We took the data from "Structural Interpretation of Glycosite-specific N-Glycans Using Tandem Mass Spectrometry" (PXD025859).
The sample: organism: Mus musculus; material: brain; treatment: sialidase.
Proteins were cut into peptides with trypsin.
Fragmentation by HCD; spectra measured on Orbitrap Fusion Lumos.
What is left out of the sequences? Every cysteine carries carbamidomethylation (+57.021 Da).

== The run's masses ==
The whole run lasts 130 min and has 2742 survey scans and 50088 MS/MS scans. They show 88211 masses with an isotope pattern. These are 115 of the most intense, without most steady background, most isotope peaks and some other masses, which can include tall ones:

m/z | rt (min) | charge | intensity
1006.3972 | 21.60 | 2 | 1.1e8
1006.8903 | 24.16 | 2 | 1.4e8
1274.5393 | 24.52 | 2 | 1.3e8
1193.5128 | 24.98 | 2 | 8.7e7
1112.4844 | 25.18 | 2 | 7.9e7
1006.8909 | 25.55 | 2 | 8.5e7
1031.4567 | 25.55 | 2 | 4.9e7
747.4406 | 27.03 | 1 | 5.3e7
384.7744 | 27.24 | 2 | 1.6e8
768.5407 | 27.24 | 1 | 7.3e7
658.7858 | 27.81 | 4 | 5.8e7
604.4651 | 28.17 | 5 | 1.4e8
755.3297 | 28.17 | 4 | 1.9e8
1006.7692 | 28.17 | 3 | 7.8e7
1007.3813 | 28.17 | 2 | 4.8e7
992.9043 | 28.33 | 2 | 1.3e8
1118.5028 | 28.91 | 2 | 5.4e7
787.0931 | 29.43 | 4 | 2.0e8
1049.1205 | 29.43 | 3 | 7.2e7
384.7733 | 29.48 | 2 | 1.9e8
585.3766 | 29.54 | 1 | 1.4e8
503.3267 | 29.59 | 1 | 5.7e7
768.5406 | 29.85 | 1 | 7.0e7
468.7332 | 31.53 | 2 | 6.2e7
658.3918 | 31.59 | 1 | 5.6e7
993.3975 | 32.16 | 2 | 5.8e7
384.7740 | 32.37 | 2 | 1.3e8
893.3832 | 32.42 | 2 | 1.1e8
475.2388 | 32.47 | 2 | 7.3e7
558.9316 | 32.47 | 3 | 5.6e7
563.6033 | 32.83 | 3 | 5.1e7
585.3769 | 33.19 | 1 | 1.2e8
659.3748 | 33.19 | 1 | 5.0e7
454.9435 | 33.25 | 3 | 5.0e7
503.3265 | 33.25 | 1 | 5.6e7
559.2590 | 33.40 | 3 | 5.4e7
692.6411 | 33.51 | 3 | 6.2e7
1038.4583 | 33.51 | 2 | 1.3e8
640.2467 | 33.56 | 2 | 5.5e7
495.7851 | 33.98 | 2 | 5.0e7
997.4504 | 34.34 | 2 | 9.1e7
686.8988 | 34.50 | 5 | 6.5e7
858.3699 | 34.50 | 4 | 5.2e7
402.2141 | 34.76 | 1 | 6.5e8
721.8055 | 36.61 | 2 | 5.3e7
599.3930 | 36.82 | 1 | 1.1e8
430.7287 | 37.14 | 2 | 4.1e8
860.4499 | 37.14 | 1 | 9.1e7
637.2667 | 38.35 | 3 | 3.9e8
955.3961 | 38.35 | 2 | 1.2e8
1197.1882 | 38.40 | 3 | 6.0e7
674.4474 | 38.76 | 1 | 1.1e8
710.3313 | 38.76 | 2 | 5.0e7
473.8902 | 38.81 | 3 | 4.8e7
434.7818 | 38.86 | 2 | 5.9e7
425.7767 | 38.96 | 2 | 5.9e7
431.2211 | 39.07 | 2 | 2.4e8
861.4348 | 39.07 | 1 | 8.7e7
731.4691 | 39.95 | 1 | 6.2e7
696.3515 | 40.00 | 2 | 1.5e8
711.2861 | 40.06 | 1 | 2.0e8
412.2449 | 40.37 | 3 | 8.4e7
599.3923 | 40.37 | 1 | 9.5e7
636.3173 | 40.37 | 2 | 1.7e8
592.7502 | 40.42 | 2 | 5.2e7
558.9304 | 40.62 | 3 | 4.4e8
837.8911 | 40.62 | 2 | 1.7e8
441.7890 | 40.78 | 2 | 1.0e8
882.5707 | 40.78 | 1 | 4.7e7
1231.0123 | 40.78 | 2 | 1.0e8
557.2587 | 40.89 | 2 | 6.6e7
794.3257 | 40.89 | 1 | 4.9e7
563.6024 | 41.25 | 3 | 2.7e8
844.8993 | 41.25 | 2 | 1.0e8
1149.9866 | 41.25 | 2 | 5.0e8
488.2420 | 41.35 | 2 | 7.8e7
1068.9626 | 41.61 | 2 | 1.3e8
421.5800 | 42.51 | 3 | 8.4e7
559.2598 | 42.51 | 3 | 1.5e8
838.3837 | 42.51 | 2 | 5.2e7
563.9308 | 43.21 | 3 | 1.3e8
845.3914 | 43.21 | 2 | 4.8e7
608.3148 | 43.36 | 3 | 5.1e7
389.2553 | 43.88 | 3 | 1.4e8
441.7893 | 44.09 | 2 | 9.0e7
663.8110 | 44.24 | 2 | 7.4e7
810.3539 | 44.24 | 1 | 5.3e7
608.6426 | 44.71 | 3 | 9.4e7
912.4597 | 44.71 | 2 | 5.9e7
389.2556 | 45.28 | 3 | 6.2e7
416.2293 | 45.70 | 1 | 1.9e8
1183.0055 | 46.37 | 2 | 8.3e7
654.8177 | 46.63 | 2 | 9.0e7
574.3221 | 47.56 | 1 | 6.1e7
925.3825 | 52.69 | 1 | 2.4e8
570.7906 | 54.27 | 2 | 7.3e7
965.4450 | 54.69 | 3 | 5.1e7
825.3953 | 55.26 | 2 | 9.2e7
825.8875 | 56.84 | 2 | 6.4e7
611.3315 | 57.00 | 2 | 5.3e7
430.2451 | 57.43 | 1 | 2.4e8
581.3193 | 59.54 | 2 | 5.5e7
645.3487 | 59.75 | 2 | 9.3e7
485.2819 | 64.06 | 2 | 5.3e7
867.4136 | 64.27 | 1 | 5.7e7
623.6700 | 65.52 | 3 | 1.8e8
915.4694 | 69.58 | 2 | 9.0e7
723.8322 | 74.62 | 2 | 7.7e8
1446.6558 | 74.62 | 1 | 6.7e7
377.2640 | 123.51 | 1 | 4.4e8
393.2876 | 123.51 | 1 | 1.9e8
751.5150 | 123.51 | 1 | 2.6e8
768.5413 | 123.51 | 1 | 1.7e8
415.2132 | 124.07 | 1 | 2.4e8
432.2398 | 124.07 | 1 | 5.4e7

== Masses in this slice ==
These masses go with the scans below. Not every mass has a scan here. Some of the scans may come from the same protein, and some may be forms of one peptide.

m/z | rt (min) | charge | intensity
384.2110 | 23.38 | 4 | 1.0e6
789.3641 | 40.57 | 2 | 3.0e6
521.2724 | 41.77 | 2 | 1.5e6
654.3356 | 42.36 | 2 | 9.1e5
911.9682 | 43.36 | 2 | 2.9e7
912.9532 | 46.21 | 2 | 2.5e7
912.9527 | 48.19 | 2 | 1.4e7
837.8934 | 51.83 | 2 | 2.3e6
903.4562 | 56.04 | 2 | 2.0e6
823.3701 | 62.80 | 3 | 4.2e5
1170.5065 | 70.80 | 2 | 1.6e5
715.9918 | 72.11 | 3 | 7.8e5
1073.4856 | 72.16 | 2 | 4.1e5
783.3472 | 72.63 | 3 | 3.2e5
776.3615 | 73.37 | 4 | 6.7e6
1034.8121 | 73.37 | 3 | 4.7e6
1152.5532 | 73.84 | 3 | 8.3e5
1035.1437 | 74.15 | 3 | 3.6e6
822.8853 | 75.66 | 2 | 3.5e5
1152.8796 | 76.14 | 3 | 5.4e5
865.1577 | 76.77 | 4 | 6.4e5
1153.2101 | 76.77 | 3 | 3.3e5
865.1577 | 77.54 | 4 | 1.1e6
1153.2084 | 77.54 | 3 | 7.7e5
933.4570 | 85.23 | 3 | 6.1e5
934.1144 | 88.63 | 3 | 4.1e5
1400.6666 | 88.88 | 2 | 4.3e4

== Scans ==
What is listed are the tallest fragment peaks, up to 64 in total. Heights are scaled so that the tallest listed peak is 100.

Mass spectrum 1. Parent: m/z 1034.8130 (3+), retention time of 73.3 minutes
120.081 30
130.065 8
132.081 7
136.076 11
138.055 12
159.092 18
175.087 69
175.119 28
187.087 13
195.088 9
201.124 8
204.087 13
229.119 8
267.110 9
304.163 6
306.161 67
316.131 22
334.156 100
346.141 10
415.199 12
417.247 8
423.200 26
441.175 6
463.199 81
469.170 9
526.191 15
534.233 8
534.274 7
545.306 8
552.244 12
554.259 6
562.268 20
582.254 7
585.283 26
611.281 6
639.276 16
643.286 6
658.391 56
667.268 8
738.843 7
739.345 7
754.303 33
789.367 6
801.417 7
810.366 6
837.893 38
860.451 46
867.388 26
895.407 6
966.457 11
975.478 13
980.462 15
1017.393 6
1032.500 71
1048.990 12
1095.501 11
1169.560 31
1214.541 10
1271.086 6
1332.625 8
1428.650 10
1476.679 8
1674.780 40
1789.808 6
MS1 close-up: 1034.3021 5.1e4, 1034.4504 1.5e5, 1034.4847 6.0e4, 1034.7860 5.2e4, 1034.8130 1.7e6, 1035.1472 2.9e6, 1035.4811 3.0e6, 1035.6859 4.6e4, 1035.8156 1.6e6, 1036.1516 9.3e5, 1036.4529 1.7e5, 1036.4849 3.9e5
Peak labels:
120.08 → F immonium
136.08 → Y immonium
159.09 → W immonium
175.12 → y1
195.09 → int(HG)
201.12 → int(IS)
229.12 → int(EV)
267.11 → int(EH)
304.16 → y2
306.16 → a2
316.13 → int(WE)
334.16 → b2
415.20 → int(WEV)
417.25 → y3
423.20 → int(HGID)
463.20 → b3
469.17 → int(SDEH)
534.27 → a4
545.31 → y4
562.27 → b4
585.28 → y10++
643.29 → int(PTGSYH)
658.39 → y5
738.84 → y13++
739.35 → y13++ isotope
789.37 → y14++
837.89 → y15++
860.45 → y7
895.41 → y16++
975.48 → y8
980.46 → y18++
1032.50 → y9
1048.99 → y19++
1169.56 → y10
1214.54 → y22++
1271.09 → y23++
1332.63 → y11
1428.65 → b12
1476.68 → y13
1674.78 → y15
1789.81 → y16
What it could be: {"FWEVISDEHGIDPTGSYHGDSDLQLER": "99%"}

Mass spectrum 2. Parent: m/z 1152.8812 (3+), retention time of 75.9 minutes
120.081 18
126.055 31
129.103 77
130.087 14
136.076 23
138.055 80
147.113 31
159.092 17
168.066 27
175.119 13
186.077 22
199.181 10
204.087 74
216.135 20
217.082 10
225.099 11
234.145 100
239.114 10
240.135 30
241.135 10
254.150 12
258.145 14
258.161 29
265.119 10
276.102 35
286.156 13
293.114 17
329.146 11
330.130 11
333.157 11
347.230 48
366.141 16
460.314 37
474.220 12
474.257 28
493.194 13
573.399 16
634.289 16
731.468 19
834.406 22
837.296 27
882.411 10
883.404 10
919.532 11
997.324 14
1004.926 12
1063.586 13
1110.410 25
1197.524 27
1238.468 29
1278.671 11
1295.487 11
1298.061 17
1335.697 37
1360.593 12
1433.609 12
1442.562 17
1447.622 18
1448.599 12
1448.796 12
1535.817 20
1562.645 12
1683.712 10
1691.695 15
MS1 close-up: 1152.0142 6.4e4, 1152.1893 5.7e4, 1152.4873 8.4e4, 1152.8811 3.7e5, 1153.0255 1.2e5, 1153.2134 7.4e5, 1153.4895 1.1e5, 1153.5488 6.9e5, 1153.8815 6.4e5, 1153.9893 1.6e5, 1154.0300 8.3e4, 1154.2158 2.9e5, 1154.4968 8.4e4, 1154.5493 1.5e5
Peak labels: none
What it could be: no peptide assigned

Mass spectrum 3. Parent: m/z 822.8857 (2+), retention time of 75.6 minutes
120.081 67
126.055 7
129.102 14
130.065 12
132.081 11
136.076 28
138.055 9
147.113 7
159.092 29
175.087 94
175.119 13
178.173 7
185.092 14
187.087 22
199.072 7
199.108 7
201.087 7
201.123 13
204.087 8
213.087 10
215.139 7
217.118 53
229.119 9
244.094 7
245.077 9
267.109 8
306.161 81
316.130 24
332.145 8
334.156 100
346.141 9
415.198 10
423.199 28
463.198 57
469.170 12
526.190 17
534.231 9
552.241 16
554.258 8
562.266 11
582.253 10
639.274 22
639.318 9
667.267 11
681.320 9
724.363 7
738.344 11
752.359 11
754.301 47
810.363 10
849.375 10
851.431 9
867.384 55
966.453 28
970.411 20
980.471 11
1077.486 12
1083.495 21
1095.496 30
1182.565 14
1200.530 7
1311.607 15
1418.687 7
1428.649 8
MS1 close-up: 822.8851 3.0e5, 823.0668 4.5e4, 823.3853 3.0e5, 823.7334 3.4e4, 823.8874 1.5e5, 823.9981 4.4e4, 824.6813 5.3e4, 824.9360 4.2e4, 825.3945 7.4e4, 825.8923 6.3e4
Relative to scan 1, the neutral mass is about 1457.66 Da lighter. Shared peaks include that scan's b2, b3, b4 and b12. Shifted by that mass: that scan's y15 to 217.12 (y2 here), y16 to 332.15 (y3 here).
Peak labels:
120.08 → F immonium
159.09 → W immonium
185.09 → int(DP-CO)
199.11 → y2-H2O
201.12 → int(IS)
213.09 → int(DP)
217.12 → y2
229.12 → int(EV)
245.08 → int(DE)
267.11 → int(EH)
306.16 → a2
316.13 → int(WE)
332.15 → y3
334.16 → b2
415.20 → int(WEV)
423.20 → int(HGID)
463.20 → b3
469.17 → int(SDEH)
562.27 → b4
970.41 → y9
1083.50 → y10
1182.57 → y11
1200.53 → b10
1311.61 → y12
1428.65 → b12
What it could be: {"FWEVISDEHGIDPT": "99%"}

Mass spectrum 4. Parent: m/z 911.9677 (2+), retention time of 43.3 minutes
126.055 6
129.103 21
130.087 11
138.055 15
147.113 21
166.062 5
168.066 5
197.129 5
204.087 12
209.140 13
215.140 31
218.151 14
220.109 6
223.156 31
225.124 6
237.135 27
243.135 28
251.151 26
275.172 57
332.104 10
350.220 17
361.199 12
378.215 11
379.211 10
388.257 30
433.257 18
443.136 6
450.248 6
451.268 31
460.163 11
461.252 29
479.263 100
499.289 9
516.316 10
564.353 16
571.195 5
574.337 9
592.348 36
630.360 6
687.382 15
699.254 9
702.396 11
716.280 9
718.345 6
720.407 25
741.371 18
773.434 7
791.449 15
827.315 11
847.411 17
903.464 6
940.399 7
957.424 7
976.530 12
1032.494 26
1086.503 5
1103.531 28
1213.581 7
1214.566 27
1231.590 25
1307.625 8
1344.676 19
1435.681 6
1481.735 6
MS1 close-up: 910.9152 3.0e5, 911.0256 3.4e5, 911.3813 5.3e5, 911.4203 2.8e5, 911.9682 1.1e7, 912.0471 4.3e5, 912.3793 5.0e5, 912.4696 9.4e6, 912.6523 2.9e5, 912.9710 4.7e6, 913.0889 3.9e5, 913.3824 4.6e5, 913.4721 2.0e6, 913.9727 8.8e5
Peak labels:
129.10 → y1-H2O
130.09 → y1-NH3
147.11 → y1
209.14 → int(VH-CO)
215.14 → a2
218.15 → y2
223.16 → int(HI-CO)
225.12 → b2-H2O
237.14 → int(VH)
243.14 → b2
251.15 → int(HI)
275.17 → y3
332.10 → int(CGN)
350.22 → int(IVH)
379.21 → int(HIQ)
388.26 → y4
450.25 → int(HIQA)
451.27 → a4
460.16 → int(QCGN)
461.25 → b4-H2O
479.26 → b4
499.29 → y5-NH3
516.32 → y5
564.35 → a5
574.34 → b5-H2O
592.35 → b5
630.36 → y6
687.38 → y7
702.40 → b6-H2O
718.35 → b13++
720.41 → b6
741.37 → y14++
773.43 → b7-H2O
791.45 → b7
847.41 → y8
903.46 → p-NH3++
976.53 → b9
1032.49 → y10
1086.50 → y11-NH3
1103.53 → y11
1214.57 → y12-NH3
1231.59 → y12
1307.63 → b12
1344.68 → y13
1435.68 → b13
1481.74 → y14
What it could be: {"EIVHIQAGQCGNQIGAK": "50%", "EIVHLQAGQCGNQIGAK": "50%"}
These differ only by I and L, which have the same mass.

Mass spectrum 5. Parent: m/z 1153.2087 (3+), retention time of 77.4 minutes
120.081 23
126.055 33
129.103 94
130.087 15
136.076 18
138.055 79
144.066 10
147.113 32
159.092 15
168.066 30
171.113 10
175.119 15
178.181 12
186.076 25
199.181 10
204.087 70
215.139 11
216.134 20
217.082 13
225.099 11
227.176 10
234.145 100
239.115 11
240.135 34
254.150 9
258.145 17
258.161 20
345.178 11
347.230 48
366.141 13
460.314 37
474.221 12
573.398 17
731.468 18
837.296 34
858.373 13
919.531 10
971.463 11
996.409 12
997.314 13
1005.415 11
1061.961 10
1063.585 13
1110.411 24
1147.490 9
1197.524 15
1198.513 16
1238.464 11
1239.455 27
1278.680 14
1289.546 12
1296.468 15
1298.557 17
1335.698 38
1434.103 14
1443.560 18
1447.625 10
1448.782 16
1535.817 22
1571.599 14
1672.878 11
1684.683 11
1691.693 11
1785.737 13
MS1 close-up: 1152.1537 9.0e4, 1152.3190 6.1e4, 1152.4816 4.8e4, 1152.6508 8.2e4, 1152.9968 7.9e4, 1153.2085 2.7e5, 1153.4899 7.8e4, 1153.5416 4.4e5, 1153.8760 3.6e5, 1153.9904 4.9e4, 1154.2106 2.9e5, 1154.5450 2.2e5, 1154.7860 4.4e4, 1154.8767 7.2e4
Peak labels: none
What it could be: unassigned

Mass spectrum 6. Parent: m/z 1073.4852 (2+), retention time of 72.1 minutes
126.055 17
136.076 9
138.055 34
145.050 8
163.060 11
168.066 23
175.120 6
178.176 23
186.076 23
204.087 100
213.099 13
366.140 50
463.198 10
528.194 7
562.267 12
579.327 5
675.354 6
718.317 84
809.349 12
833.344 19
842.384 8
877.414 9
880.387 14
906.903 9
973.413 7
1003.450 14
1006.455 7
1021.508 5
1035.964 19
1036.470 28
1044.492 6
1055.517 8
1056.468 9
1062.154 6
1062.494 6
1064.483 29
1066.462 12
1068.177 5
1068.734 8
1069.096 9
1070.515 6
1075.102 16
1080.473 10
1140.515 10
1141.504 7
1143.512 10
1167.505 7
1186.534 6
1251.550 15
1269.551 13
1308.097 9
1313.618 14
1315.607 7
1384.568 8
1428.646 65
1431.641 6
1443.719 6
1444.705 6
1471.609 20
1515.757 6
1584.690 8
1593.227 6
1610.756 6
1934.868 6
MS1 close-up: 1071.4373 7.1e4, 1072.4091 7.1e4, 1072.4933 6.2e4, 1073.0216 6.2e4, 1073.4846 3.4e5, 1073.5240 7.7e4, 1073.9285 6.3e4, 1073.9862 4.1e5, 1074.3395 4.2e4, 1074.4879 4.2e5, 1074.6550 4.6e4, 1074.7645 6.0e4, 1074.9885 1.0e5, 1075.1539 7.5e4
Against scan 3, this peptide measures about 501.20 Da heavier. Recurring here: scan 3's b3, b4 and b12. Shifted by that mass: that scan's y2 to 718.32 (y7 here), y3 to 833.34 (y8 here), y9 to 1471.61 (y14 here), y10 to 1584.69 (y15 here).
Peak labels:
136.08 → Y immonium
213.10 → y2
463.20 → b3
562.27 → b4
675.35 → b5
718.32 → y7
833.34 → y8
842.38 → b15++
877.41 → b7
906.90 → y17++
1003.45 → y10
1006.46 → b8
1035.96 → b18++
1036.47 → b18++ isotope
1064.48 → p-H2O++
1140.52 → y11
1143.51 → b9
1251.55 → y12-H2O
1269.55 → y12
1313.62 → b11
1384.57 → y13
1428.65 → b12
1471.61 → y14
1584.69 → y15
What it could be: {"FWEVISDEHGIDPTGSYHG": "99%"}

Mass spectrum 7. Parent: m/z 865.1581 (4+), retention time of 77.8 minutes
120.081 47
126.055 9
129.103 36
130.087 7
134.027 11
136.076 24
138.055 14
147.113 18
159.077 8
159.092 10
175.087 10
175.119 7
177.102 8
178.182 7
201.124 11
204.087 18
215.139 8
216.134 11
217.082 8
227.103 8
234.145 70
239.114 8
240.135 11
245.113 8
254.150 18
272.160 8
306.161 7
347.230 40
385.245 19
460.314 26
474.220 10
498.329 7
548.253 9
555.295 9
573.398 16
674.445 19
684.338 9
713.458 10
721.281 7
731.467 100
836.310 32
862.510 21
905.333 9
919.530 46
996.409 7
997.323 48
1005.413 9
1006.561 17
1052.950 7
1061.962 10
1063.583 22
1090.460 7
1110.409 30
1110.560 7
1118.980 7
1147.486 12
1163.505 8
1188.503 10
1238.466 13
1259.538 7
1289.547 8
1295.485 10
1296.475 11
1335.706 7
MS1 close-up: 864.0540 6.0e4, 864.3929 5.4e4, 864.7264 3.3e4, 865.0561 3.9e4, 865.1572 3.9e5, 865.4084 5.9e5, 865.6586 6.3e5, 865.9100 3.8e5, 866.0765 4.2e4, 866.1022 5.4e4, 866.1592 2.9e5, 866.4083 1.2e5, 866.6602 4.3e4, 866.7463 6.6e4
Peak labels:
120.08 → F immonium
129.10 → y1-H2O
130.09 → y1-NH3
147.11 → y1
159.08 → int(GT)
201.12 → int(SL)
215.14 → int(LT)
216.13 → y2-H2O
217.08 → int(ES)
234.15 → y2
239.11 → int(TH)
240.14 → b2-H2O
254.15 → int(GTL-H2O)
272.16 → int(GTL)
347.23 → y3
385.25 → int(GTLL)
460.31 → y4
474.22 → b4
573.40 → y5
674.45 → y6
713.46 → y7-H2O
721.28 → b6
731.47 → y7
836.31 → b7
862.51 → y8
919.53 → y9
996.41 → b17-H2O++
1005.41 → b17++
1006.56 → y10
1052.95 → b18-H2O++
1061.96 → b18++
1063.58 → y11
1090.46 → b19++
1118.98 → b20++
1147.49 → b21++
1238.47 → b10
1289.55 → b25-H2O++
1295.49 → b11
1335.71 → y15
What it could be: {"KESESCDCLQ(deam)GFQ(deam)LTHSLGGGTGSGMGTLLISK": "35%"}

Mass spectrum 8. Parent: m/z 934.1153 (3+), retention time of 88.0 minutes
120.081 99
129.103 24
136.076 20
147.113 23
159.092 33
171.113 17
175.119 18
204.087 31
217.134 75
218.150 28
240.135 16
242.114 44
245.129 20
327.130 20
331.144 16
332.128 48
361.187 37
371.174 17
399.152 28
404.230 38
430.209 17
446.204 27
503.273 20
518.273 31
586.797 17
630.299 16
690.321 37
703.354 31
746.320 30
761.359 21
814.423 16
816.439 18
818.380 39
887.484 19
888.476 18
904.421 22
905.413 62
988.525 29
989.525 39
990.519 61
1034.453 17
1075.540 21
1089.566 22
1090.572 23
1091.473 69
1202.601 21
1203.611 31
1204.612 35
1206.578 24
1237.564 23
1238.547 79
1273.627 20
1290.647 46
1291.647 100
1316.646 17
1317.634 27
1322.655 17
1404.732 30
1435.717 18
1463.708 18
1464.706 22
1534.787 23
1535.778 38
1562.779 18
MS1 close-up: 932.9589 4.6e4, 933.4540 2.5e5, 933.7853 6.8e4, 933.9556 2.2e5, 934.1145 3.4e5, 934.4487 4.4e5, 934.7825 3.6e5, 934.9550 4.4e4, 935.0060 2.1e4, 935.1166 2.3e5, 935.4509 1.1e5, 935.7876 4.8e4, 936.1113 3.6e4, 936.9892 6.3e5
Peak labels:
120.08 → F immonium
129.10 → y1-H2O
147.11 → y1
159.09 → W immonium
217.13 → int(PF-CO)
218.15 → y2
242.11 → b3
245.13 → int(PF)
327.13 → int(PDN)
361.19 → int(NFV)
371.17 → b4-H2O
404.23 → y3
430.21 → int(PFGQ)
446.20 → b5
518.27 → y4
690.32 → y6
761.36 → y7
818.38 → y8
905.41 → y9
990.52 → b9
1034.45 → y10
1091.47 → y11
1202.60 → b11
1203.61 → b11 isotope
1204.61 → b11 2nd isotope
1206.58 → y22++
1238.55 → y12
1316.65 → b12
1435.72 → a13
1463.71 → b13
1464.71 → b13 isotope
1534.79 → a14
1535.78 → a14 isotope
1562.78 → b14
What it could be: {"SGPFGQIFRPDNFVFGQ(deam)SGAGN(deam)NWAK": "85%", "SGPFGQIFRPDNFVFGQ(deam)SGAGNN(deam)WAK": "10%"}
Too few site-determining ions to place the modification firmly.

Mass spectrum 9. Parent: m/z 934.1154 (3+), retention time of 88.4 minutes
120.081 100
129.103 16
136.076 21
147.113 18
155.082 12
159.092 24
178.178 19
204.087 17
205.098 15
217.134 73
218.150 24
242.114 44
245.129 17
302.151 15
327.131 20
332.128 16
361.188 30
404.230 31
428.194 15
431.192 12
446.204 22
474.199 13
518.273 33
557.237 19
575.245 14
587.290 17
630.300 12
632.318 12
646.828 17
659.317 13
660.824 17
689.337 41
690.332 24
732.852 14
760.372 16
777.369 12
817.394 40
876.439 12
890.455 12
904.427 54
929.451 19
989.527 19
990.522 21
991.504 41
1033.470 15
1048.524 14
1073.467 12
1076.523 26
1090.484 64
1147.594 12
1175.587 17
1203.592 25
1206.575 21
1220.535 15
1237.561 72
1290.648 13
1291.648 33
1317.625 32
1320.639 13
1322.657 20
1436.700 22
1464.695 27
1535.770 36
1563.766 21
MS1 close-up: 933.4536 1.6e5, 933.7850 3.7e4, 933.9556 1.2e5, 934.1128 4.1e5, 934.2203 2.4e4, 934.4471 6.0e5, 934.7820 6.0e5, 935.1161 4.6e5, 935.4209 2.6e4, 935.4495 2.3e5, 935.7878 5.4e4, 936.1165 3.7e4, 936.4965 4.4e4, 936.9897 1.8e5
Same precursor as scan 8 and at about the same time. A modification may sit on another residue here, which would move the fragments between the two sites. Recurring here: scan 8's b3, b5, y1, y2, y3, y4 and y22++.
Peak labels:
120.08 → F immonium
129.10 → y1-H2O
147.11 → y1
155.08 → int(GP)
159.09 → W immonium
205.10 → int(FG)
217.13 → int(PF-CO)
218.15 → y2
242.11 → b3
245.13 → int(PF)
302.15 → int(GPF)
327.13 → int(PDN)
361.19 → int(NFV)
404.23 → y3
428.19 → b5-H2O
431.19 → int(PFGQ(deam))
446.20 → b5
474.20 → int(PDNF)
518.27 → y4
557.24 → b6-H2O
575.25 → b6
632.32 → y5
659.32 → b12++
689.34 → y6
732.85 → b13++
760.37 → y7
817.39 → y8
904.43 → y9
991.50 → b9
1033.47 → y10
1073.47 → y11-NH3
1090.48 → y11
1175.59 → a11
1203.59 → b11
1206.58 → y22++
1220.54 → y12-NH3
1237.56 → y12
1317.63 → b12
1436.70 → a13
1464.70 → b13
1535.77 → a14
1563.77 → b14
What it could be: {"SGPFGQ(deam)IFRPDNFVFGQ(deam)SGAGNNWAK": "98%"}

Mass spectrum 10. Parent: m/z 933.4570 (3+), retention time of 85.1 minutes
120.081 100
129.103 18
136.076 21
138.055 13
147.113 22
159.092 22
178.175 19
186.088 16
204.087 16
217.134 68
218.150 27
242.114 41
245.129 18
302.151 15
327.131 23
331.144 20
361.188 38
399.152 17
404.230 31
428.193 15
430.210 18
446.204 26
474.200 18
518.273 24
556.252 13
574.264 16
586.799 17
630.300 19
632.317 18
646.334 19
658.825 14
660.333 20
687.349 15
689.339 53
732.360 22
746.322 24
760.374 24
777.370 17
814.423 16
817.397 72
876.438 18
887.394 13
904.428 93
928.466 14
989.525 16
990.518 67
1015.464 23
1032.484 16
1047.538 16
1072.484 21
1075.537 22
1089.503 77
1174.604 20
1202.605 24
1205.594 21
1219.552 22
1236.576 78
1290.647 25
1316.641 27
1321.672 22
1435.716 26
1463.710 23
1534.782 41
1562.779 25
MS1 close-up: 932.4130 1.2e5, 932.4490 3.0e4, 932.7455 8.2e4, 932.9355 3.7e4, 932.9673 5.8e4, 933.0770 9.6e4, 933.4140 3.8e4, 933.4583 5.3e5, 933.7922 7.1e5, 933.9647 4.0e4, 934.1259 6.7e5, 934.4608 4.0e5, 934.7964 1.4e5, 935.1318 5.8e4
Compared with scan 8, the neutral mass is about 1.97 Da lighter. The peaks in common include that scan's b11, b12, b13, b14, y1, y2, y3 and y4. Moved by the same mass, divided by the ion's charge: that scan's y10 to 1032.48, y11 to 1089.50, y12 to 1236.58, y22++ to 1205.59.
Peak labels:
120.08 → F immonium
129.10 → y1-H2O
147.11 → y1
159.09 → W immonium
186.09 → int(GQ)
217.13 → int(PF-CO)
218.15 → y2
242.11 → b3
245.13 → int(PF)
302.15 → int(GPF)
327.13 → int(PDN)
361.19 → int(NFV)
404.23 → y3
428.19 → b5-H2O
430.21 → int(PFGQ)
446.20 → b5
474.20 → int(PDNF)
518.27 → y4
556.25 → b6-H2O
574.26 → b6
632.32 → y5
658.83 → b12++
687.35 → b7
689.34 → y6
732.36 → b13++
760.37 → y7
817.40 → y8
887.39 → y9-NH3
904.43 → y9
990.52 → b9
1015.46 → y10-NH3
1032.48 → y10
1072.48 → y11-NH3
1089.50 → y11
1174.60 → a11
1202.61 → b11
1205.59 → y22++
1219.55 → y12-NH3
1236.58 → y12
1316.64 → b12
1435.72 → a13
1463.71 → b13
1534.78 → a14
1562.78 → b14
What it could be: {"SGPFGQIFRPDNFVFGQSGAGNNWAK": "99%"}

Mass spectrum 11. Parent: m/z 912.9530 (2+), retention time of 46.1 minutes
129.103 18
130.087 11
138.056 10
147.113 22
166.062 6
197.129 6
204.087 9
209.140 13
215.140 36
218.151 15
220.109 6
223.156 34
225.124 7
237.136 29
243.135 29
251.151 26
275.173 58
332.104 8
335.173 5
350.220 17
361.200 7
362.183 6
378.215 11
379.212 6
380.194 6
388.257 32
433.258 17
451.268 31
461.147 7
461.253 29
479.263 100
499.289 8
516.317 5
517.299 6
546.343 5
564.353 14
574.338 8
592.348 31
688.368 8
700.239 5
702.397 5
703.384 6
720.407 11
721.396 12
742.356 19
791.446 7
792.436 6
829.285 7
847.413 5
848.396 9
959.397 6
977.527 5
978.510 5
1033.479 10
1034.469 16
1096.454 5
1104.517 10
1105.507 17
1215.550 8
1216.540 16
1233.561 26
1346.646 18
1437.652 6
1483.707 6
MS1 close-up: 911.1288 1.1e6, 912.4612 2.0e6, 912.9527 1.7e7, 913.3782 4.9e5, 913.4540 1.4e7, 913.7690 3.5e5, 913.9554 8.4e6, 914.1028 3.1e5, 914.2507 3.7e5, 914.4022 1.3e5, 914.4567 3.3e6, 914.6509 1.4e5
Peak labels:
129.10 → y1-H2O
130.09 → y1-NH3
147.11 → y1
209.14 → int(VH-CO)
215.14 → a2
218.15 → y2
223.16 → int(HI-CO)
225.12 → b2-H2O
237.14 → int(VH)
243.14 → b2
251.15 → int(HI)
275.17 → y3
350.22 → int(IVH)
379.21 → int(HIQ)
388.26 → y4
451.27 → a4
461.15 → int(CGN(deam)Q)
461.25 → b4-H2O
479.26 → b4
499.29 → y5-NH3
516.32 → y5
564.35 → a5
574.34 → b5-H2O
592.35 → b5
688.37 → y7
702.40 → b6-H2O
703.38 → b6-NH3
720.41 → b6
742.36 → y14++
791.45 → b7
848.40 → y8
1034.47 → y10
1105.51 → y11
1216.54 → y12-NH3
1233.56 → y12
1346.65 → y13
1437.65 → b13
1483.71 → y14
What it could be: {"EIVHIQAGQ(deam)CGN(deam)QIGAK": "70%", "EIVHIQAGQ(deam)CGNQ(deam)IGAK": "25%"}
Too few site-determining ions to place the modification firmly.

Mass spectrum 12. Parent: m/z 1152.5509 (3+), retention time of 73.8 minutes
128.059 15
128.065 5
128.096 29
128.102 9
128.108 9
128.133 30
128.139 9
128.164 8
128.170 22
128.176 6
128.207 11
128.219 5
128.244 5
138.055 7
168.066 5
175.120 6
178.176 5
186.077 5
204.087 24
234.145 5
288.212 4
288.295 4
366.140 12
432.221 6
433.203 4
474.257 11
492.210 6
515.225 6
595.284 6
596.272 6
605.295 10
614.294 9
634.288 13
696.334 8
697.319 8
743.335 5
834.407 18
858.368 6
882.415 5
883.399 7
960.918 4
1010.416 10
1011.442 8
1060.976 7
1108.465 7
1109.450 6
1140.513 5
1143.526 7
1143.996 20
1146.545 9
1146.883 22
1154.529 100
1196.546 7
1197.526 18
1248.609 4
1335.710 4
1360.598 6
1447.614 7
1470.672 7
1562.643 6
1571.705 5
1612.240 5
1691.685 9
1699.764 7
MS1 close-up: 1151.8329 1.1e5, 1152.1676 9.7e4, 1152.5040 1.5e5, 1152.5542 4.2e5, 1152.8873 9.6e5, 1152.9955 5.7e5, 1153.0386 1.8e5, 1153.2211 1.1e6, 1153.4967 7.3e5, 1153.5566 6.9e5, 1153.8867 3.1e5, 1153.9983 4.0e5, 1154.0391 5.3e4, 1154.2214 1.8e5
Peak labels:
234.15 → y2
960.92 → b16++
1060.98 → b18++
1146.55 → p-H2O+++
1146.88 → p-NH3+++
1335.71 → y15
What it could be: {"KESESCDCLQGFQLTHSLGGGTGSGMGTLLISK": "60%"}

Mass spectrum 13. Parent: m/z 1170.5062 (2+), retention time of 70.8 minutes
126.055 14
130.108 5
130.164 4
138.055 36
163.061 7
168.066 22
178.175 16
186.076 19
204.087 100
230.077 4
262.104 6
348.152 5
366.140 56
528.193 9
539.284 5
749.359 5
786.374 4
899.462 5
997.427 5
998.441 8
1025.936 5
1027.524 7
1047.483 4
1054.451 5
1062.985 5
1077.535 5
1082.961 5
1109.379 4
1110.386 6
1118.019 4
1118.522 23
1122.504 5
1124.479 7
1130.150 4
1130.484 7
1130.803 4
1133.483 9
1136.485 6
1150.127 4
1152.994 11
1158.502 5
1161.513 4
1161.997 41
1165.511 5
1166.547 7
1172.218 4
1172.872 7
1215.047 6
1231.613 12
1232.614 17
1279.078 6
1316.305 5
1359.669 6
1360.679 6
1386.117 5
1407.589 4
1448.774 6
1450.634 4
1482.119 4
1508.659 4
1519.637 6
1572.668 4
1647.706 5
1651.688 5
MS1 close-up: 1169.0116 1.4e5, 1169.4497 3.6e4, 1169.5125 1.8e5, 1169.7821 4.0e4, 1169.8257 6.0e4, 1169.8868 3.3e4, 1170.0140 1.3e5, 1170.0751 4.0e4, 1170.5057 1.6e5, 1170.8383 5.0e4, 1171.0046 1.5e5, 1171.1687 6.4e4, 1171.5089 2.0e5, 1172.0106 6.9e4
Peak labels:
348.15 → y5
786.37 → y9
899.46 → y10
1027.52 → y11
1109.38 → b9
1124.48 → b21-NH3++
1161.51 → p-H2O++
1162.00 → p-NH3++
1231.61 → y13
1232.61 → y13 isotope
1359.67 → y14
1360.68 → y14 isotope
What it could be: {"ESESCDCLQGFQLTHSLGGGTG": "90%"}

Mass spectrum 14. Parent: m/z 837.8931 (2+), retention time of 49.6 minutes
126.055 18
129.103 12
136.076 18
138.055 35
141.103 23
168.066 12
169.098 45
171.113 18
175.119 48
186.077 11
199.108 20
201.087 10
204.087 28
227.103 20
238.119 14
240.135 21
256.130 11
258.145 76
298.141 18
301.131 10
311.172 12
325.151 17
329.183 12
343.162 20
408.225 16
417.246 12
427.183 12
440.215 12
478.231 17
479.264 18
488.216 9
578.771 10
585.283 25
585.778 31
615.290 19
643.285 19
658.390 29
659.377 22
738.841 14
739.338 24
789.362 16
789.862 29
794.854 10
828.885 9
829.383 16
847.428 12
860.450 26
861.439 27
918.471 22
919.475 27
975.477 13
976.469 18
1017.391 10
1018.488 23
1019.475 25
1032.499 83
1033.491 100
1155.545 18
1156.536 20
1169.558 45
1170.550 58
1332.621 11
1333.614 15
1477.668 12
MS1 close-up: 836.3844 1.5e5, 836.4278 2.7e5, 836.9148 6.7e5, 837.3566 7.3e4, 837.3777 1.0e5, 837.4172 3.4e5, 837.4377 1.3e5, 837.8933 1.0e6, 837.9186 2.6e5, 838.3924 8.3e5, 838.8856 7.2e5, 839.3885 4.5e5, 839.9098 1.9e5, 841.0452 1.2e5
Relative to scan 1, this peptide measures about 1427.65 Da lighter. The peaks in common include that scan's y7, y8, y9, y10, y10++, y11, y13++ and y14++.
Peak labels:
136.08 → Y immonium
171.11 → a2
175.12 → y1
199.11 → b2
238.12 → b3-H2O
256.13 → b3
325.15 → b4-H2O
343.16 → b4
417.25 → y3
488.22 → b5-H2O
585.28 → y10++
615.29 → a6
643.29 → b6
658.39 → y5
738.84 → y13++
739.34 → y13++ isotope
789.36 → y14++
789.86 → y14++ isotope
828.89 → p-H2O++
829.38 → p-NH3++
860.45 → y7
975.48 → y8
1017.39 → b10
1032.50 → y9
1169.56 → y10
1332.62 → y11
1333.61 → y11 isotope
What it could be: {"PTGSYHGDSDLQLER": "99%"}

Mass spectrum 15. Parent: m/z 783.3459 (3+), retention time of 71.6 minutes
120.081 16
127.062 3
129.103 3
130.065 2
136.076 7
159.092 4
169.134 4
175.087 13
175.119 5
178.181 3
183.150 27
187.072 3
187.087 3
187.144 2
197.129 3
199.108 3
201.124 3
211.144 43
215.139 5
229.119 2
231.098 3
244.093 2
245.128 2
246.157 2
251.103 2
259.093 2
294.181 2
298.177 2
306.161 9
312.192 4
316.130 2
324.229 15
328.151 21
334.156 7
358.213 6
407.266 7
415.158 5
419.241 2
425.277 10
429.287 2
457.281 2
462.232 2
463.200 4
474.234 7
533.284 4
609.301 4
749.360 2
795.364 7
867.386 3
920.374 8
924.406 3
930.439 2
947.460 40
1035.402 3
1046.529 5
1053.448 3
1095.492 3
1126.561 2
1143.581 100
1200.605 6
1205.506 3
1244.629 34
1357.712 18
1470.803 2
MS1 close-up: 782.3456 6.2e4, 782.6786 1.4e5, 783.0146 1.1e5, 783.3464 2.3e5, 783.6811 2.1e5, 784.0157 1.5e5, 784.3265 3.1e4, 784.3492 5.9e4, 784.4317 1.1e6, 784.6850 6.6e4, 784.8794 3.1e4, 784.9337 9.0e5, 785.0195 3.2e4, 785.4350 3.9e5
Relative to scan 6, the neutral mass is about 202.06 Da heavier. The peaks in common include scan 6's b3. Moved by the same mass: scan 6's y2 to 415.16 (y4 here), y7 to 920.37 (y9 here), y8 to 1035.40 (y10 here), y10 to 1205.51 (y12 here).
Peak labels:
120.08 → F immonium
136.08 → Y immonium
159.09 → W immonium
306.16 → a2
334.16 → b2
415.16 → y4
463.20 → b3
920.37 → y9
1035.40 → y10
1205.51 → y12
What it could be: {"FWEVISDEHGIDPTGSYHGDS": "85%"}

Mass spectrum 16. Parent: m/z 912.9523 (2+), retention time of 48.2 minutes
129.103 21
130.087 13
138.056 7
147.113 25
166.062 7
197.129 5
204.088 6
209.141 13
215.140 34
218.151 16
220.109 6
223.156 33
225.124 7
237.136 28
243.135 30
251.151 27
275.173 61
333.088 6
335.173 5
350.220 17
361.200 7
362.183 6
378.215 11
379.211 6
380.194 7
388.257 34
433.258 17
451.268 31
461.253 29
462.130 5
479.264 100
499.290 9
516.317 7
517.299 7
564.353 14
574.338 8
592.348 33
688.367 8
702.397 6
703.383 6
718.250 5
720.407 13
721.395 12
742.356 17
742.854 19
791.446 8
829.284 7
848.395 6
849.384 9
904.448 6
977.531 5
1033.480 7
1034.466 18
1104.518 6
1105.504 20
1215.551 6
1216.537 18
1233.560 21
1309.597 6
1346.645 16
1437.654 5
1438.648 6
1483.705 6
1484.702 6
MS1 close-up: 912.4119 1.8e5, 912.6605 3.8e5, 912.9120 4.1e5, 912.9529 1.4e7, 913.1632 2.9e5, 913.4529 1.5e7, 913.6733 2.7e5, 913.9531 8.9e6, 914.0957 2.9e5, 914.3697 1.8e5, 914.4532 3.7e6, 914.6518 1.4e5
Peak labels:
129.10 → y1-H2O
130.09 → y1-NH3
147.11 → y1
209.14 → int(VH-CO)
215.14 → a2
218.15 → y2
223.16 → int(HI-CO)
225.12 → b2-H2O
237.14 → int(VH)
243.14 → b2
251.15 → int(HI)
275.17 → y3
333.09 → int(CGN(deam))
350.22 → int(IVH)
379.21 → int(HIQ)
388.26 → y4
451.27 → a4
461.25 → b4-H2O
462.13 → int(Q(deam)CGN(deam))
479.26 → b4
499.29 → y5-NH3
516.32 → y5
564.35 → a5
574.34 → b5-H2O
592.35 → b5
688.37 → y7
702.40 → b6-H2O
703.38 → b6-NH3
720.41 → b6
742.36 → y14++
742.85 → y14++ isotope
791.45 → b7
848.40 → y8
904.45 → p-NH3++
1034.47 → y10
1105.50 → y11
1216.54 → y12-NH3
1233.56 → y12
1309.60 → b12
1346.65 → y13
1437.65 → b13
1438.65 → b13 isotope
1483.71 → y14
1484.70 → y14 isotope
What it could be: {"EIVHIQAGQ(deam)CGN(deam)QIGAK": "45%", "EIVHLQAGQ(deam)CGN(deam)QIGAK": "45%"}
These differ only by I and L, which have the same mass.

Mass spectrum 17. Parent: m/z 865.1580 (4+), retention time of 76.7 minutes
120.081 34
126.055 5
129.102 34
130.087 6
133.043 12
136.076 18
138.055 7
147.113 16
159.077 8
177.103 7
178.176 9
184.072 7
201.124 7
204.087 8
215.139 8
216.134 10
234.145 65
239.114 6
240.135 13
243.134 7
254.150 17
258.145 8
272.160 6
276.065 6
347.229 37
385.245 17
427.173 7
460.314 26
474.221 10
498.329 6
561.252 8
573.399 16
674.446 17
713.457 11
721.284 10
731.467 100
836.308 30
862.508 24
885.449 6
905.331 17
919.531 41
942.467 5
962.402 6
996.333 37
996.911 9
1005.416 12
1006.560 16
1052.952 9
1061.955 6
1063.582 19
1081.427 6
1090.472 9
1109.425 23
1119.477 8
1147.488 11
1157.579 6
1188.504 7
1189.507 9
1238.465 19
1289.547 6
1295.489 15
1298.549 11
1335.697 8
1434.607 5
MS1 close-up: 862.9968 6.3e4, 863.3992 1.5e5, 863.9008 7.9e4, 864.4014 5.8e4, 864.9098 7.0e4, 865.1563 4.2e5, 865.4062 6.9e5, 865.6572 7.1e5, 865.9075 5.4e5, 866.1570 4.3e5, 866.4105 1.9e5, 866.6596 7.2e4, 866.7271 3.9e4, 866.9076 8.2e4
Peak labels:
120.08 → F immonium
129.10 → y1-H2O
130.09 → y1-NH3
133.04 → C(cam) immonium
147.11 → y1
159.08 → int(GT)
201.12 → int(SL)
215.14 → int(LT)
216.13 → y2-H2O
234.15 → y2
239.11 → int(TH)
240.14 → b2-H2O
243.13 → int(LQ(deam))
254.15 → int(GTL-H2O)
258.15 → b2
272.16 → int(GTL)
276.07 → int(CD)
347.23 → y3
385.25 → int(GTLL)
460.31 → y4
474.22 → b4
561.25 → b5
573.40 → y5
674.45 → y6
713.46 → y7-H2O
721.28 → b6
731.47 → y7
836.31 → b7
862.51 → y8
919.53 → y9
962.40 → b28+++
996.33 → b8
996.91 → b17-NH3++
1005.42 → b17++
1006.56 → y10
1052.95 → b18-H2O++
1061.96 → b18++
1063.58 → y11
1081.43 → a9
1090.47 → b19++
1109.43 → b9
1147.49 → b21++
1189.51 → b22-NH3++
1238.47 → b10
1289.55 → b25-H2O++
1295.49 → b11
1298.55 → b25++
1335.70 → y15
What it could be: {"KESESCDCLQ(deam)GFQ(deam)LTHSLGGGTGSGMGTLLISK": "99%"}

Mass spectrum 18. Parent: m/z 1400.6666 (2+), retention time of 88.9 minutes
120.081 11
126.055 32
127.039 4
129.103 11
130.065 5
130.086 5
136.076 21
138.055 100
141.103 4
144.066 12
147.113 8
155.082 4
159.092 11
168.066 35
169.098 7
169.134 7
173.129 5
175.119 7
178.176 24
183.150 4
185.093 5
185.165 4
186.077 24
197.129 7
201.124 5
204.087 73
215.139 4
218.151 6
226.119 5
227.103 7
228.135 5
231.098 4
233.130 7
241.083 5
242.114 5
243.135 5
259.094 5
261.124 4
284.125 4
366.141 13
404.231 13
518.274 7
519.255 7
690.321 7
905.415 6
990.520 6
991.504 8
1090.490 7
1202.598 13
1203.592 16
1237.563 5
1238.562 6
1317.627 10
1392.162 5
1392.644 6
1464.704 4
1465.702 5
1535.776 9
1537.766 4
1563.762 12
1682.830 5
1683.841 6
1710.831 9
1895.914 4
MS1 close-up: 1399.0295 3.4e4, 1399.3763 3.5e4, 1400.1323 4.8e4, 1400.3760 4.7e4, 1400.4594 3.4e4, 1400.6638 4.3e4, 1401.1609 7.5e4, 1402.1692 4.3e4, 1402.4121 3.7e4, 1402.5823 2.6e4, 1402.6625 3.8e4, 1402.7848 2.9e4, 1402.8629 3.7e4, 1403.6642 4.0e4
Peak labels:
120.08 → F immonium
129.10 → y1-H2O
130.09 → y1-NH3
147.11 → y1
159.09 → W immonium
201.12 → y2-NH3
218.15 → y2
242.11 → b3
404.23 → y3
518.27 → y4
690.32 → y6
905.42 → y9
990.52 → b9
1090.49 → y11
1202.60 → b11
1203.59 → b11 isotope
1237.56 → y12
1238.56 → y12 isotope
1317.63 → b12
1392.16 → p-NH3++
1464.70 → b13
1465.70 → y14-H2O
1535.78 → a14
1563.76 → b14
1682.83 → a15
1683.84 → a15 isotope
1710.83 → b15
1895.91 → b17
What it could be: {"SGPFGQIFRPDN(deam)FVFGQSGAGN(deam)NWAK": "35%", "SGPFGQIFRPDN(deam)FVFGQSGAGNN(deam)WAK": "30%", "SGPFGQ(deam)IFRPDNFVFGQSGAGN(deam)NWAK": "20%", "SGPFGQ(deam)IFRPDNFVFGQSGAGNN(deam)WAK": "15%"}
Too few site-determining ions to place the modification firmly.

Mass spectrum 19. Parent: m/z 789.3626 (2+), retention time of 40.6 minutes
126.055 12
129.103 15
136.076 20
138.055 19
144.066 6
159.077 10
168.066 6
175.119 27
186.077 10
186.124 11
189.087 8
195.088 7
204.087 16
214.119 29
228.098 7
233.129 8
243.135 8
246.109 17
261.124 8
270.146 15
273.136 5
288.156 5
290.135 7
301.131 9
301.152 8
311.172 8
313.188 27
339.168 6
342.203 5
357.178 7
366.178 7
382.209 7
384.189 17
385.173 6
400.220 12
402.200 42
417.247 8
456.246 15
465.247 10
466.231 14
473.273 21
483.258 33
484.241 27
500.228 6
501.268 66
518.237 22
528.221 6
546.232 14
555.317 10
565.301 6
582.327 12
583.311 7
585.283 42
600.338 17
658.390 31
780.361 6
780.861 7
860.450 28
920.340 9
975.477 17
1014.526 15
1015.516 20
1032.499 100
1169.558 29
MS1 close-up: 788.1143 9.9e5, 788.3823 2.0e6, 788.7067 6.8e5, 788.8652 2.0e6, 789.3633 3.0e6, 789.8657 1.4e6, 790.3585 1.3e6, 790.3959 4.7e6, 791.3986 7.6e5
Relative to scan 14, the neutral mass is about 97.06 Da lighter. The peaks in common include scan 14's y1, y3, y5, y7, y8, y9, y10 and y10++. Shifted by that mass: that scan's b6 to 546.23 (b5 here), b10 to 920.34 (b9 here).
Peak labels:
136.08 → Y immonium
159.08 → b2
175.12 → y1
228.10 → b3-H2O
246.11 → b3
357.18 → int(DLQ)
400.22 → y3-NH3
417.25 → y3
518.24 → a5
528.22 → b5-H2O
546.23 → b5
585.28 → y10++
658.39 → y5
780.36 → p-H2O++
780.86 → p-H2O++ isotope
860.45 → y7
920.34 → b9
975.48 → y8
1032.50 → y9
1169.56 → y10
What it could be: {"TGSYHGDSDLQLER": "99%"}

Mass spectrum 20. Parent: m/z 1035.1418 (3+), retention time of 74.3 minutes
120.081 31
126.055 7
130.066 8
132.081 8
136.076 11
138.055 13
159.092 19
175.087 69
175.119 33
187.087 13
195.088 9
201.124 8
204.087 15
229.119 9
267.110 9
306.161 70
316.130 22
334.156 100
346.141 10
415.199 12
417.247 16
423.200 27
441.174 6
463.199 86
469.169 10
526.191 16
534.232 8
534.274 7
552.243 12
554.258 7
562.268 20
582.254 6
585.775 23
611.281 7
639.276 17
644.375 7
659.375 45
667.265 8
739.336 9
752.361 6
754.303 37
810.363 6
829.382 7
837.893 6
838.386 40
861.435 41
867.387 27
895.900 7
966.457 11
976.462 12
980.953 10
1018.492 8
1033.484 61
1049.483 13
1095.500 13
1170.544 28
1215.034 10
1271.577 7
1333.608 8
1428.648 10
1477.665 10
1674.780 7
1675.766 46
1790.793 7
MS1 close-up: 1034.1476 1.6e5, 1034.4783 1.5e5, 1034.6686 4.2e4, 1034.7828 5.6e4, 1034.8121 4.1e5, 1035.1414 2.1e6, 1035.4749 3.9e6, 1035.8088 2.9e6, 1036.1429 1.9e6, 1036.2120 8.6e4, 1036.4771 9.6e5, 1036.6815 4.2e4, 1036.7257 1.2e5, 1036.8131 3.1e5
Relative to scan 1, this peptide measures about 0.99 Da heavier. Shared peaks include scan 1's b2, b3, b4, b12, y1 and y3. Shifted by that mass: scan 1's y5 to 659.38, y7 to 861.44, y8 to 976.46, y9 to 1033.48, y10 to 1170.54.
Peak labels:
120.08 → F immonium
136.08 → Y immonium
159.09 → W immonium
175.12 → y1
195.09 → int(HG)
201.12 → int(IS)
229.12 → int(EV)
267.11 → int(EH)
306.16 → a2
316.13 → int(WE)
334.16 → b2
415.20 → int(WEV)
417.25 → y3
423.20 → int(HGID)
463.20 → b3
469.17 → int(SDEH)
534.27 → a4
562.27 → b4
585.78 → y10++
659.38 → y5
739.34 → y13++
829.38 → y15-H2O++
838.39 → y15++
861.44 → y7
895.90 → y16++
976.46 → y8
980.95 → y18++
1033.48 → y9
1049.48 → y19++
1170.54 → y10
1215.03 → y22++
1271.58 → y23++
1333.61 → y11
1428.65 → b12
1477.67 → y13
1675.77 → y15
1790.79 → y16
What it could be: {"FWEVISDEHGIDPTGSYHGDSDLQ(deam)LER": "98%"}

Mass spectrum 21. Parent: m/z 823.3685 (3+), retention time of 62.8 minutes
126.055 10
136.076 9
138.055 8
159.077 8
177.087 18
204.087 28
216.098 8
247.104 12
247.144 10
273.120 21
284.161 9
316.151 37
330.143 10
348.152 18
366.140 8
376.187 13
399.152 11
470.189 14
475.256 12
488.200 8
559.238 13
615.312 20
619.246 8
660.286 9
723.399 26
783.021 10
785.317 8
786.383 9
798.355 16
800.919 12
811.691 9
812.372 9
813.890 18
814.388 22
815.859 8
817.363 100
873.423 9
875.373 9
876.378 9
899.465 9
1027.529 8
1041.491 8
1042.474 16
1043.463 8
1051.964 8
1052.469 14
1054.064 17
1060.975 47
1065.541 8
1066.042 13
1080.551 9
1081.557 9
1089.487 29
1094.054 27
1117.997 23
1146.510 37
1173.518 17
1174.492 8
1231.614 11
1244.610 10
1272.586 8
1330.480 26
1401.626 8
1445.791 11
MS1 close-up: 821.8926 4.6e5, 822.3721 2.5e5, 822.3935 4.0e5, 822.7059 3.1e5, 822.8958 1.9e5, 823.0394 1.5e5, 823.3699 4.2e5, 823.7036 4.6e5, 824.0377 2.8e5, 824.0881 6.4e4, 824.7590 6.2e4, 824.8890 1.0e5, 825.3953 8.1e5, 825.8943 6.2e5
Relative to scan 13, the neutral mass is about 128.09 Da heavier. Shared peaks include that scan's y5, y9, y10, y11 and y13.
Peak labels:
159.08 → y2-H2O
177.09 → y2
216.10 → y3-H2O
273.12 → y4-H2O
330.14 → y5-H2O
348.15 → y5
619.25 → b10++
785.32 → b13++
786.38 → y9
817.36 → p-H2O+++
899.47 → y10
1027.53 → y11
1051.96 → b18-H2O++
1052.47 → b18-NH3++
1060.98 → b18++
1089.49 → b19++
1118.00 → b20++
1146.51 → b21++
1231.61 → y13
What it could be: {"KESESCDCLQGFQLTHSLGGGTG": "90%"}

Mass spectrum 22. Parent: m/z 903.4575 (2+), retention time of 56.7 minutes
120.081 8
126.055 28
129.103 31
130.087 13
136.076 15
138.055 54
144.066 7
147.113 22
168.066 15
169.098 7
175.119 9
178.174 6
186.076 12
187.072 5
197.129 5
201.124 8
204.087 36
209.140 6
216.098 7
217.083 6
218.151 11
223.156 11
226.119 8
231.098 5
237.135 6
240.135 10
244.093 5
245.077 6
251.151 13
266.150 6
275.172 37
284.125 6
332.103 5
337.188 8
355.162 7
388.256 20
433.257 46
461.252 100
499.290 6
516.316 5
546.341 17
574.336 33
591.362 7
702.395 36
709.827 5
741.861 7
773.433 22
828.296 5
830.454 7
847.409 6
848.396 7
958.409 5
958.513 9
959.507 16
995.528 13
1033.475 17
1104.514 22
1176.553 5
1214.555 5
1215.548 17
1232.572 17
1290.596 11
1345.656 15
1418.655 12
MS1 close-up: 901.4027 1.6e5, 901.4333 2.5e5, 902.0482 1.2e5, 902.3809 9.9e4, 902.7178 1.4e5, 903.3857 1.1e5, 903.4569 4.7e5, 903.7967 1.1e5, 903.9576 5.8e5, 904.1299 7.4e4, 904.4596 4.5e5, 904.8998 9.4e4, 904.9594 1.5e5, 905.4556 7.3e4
Peak labels:
129.10 → y1-H2O
130.09 → y1-NH3
147.11 → y1
201.12 → y2-NH3
209.14 → int(VH-CO)
218.15 → y2
223.16 → int(HI-CO)
237.14 → int(VH)
251.15 → int(HI)
275.17 → y3
332.10 → int(CGN)
388.26 → y4
461.25 → b4-H2O
499.29 → y5-NH3
516.32 → y5
574.34 → b5-H2O
702.40 → b6-H2O
709.83 → b13++
773.43 → b7-H2O
830.45 → b8-H2O
847.41 → y8
959.51 → b9
1176.55 → b11
1214.56 → y12
1290.60 → b12
1418.66 → b13
What it could be: {"EIVHIQAGQ(-nh3)CGNQIGAK": "70%"}

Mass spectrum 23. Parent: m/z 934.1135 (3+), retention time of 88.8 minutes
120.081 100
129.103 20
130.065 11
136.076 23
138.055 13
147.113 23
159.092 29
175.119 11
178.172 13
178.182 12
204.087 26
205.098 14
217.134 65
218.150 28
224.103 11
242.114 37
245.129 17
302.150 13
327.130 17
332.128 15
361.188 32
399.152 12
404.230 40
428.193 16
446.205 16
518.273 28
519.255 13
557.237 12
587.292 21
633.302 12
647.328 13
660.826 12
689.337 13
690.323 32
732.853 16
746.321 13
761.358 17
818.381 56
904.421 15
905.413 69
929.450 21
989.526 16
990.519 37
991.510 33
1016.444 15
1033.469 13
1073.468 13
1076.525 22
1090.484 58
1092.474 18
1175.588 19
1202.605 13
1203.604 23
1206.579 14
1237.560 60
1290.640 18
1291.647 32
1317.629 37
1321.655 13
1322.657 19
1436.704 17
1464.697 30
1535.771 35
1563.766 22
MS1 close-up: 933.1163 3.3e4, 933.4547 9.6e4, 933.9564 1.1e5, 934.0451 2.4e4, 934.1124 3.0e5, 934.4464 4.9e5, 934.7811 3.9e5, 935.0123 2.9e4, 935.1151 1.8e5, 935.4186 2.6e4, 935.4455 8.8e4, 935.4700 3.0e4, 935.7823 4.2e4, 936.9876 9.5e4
The same precursor as scan 8. A modification may sit on another residue here, which would move the fragments between the two sites. Recurring here: scan 8's y1, y2, y3, y6, y7, y8, y9 and y22++.
Peak labels:
120.08 → F immonium
129.10 → y1-H2O
147.11 → y1
159.09 → W immonium
205.10 → int(FG)
217.13 → int(PF-CO)
218.15 → y2
224.10 → b3-H2O
242.11 → b3
245.13 → int(PF)
302.15 → int(GPF)
404.23 → y3
428.19 → b5-H2O
446.21 → b5
519.26 → y4
557.24 → b6-NH3
633.30 → y5
690.32 → y6
732.85 → b13++
761.36 → y7
818.38 → y8
905.41 → y9
990.52 → b9
1016.44 → y10-NH3
1033.47 → y10
1073.47 → y11-NH3
1090.48 → y11
1202.61 → b11
1206.58 → y22++
1237.56 → y12
1317.63 → b12
1436.70 → a13
1464.70 → b13
1535.77 → a14
1563.77 → b14
What it could be: {"SGPFGQIFRPDN(deam)FVFGQSGAGNN(deam)WAK": "55%", "SGPFGQIFRPDN(deam)FVFGQSGAGN(deam)NWAK": "40%"}
Too few site-determining ions to place the modification firmly.

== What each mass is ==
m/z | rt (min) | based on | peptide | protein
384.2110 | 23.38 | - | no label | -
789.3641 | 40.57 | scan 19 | TGSYHGDSDLQLER | Tubb2b (or a close relative)
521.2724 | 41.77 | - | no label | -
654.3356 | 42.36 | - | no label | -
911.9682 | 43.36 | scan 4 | EIVHIQAGQCGNQIGAK (I or L uncertain) | Tubb2b (or a close relative)
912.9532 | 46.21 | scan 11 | EIVHIQAGQ(deam)CGN(deam)QIGAK (site uncertain) | Tubb2b (or a close relative)
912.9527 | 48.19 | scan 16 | EIVHIQAGQ(deam)CGN(deam)QIGAK (I or L uncertain) | Tubb2b (or a close relative)
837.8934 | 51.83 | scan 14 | PTGSYHGDSDLQLER | Tubb2b (or a close relative)
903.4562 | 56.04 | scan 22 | EIVHIQAGQ(-nh3)CGNQIGAK (uncertain) | Tubb2b (or a close relative), if the peptide is right
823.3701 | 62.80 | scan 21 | KESESCDCLQGFQLTHSLGGGTG | Tubb2b (or a close relative)
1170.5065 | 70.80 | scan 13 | ESESCDCLQGFQLTHSLGGGTG | Tubb2b (or a close relative)
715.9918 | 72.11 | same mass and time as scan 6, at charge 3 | FWEVISDEHGIDPTGSYHG | Tubb2b (or a close relative)
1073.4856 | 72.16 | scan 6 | FWEVISDEHGIDPTGSYHG | Tubb2b (or a close relative)
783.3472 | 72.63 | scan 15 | FWEVISDEHGIDPTGSYHGDS | Tubb2b (or a close relative)
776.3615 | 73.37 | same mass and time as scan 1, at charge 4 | FWEVISDEHGIDPTGSYHGDSDLQLER | Tubb2b (or a close relative)
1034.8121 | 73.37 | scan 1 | FWEVISDEHGIDPTGSYHGDSDLQLER | Tubb2b (or a close relative)
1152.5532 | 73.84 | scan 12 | KESESCDCLQGFQLTHSLGGGTGSGMGTLLISK (uncertain) | Tubb2b (or a close relative), if the peptide is right
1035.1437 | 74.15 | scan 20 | FWEVISDEHGIDPTGSYHGDSDLQ(deam)LER | Tubb2b (or a close relative)
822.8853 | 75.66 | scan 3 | FWEVISDEHGIDPT | Tubb2b (or a close relative)
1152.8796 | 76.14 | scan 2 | no label | -
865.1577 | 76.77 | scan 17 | KESESCDCLQ(deam)GFQ(deam)LTHSLGGGTGSGMGTLLISK | Tubb2b (or a close relative)
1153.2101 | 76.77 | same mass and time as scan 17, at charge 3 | KESESCDCLQ(deam)GFQ(deam)LTHSLGGGTGSGMGTLLISK | Tubb2b (or a close relative)
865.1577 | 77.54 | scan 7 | KESESCDCLQ(deam)GFQ(deam)LTHSLGGGTGSGMGTLLISK (only a guess) | Tubb2b (or a close relative), if the peptide is right
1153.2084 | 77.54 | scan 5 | no label | -
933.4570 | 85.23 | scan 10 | SGPFGQIFRPDNFVFGQSGAGNNWAK | Tubb2b (or a close relative)
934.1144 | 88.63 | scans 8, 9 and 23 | SGPFGQ(deam)IFRPDNFVFGQ(deam)SGAGNNWAK | Tubb2b (or a close relative)
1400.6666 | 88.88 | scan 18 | SGPFGQIFRPDN(deam)FVFGQSGAGN(deam)NWAK (site uncertain) | Tubb2b (or a close relative)

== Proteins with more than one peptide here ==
- Scans 1, 3, 4, 6, 8, 9, 10, 11, 13, 14, 15, 16, 17, 18, 19, 20, 21 and 23: 11 peptides of Tubulin beta-2B chain (Tubb2b, Q9CWF2). These scans cover residues 3-46, 78-103 and 122-154 of its 445 residues. Each could also come from a close relative. Scans 7, 12 and 22 may belong here too.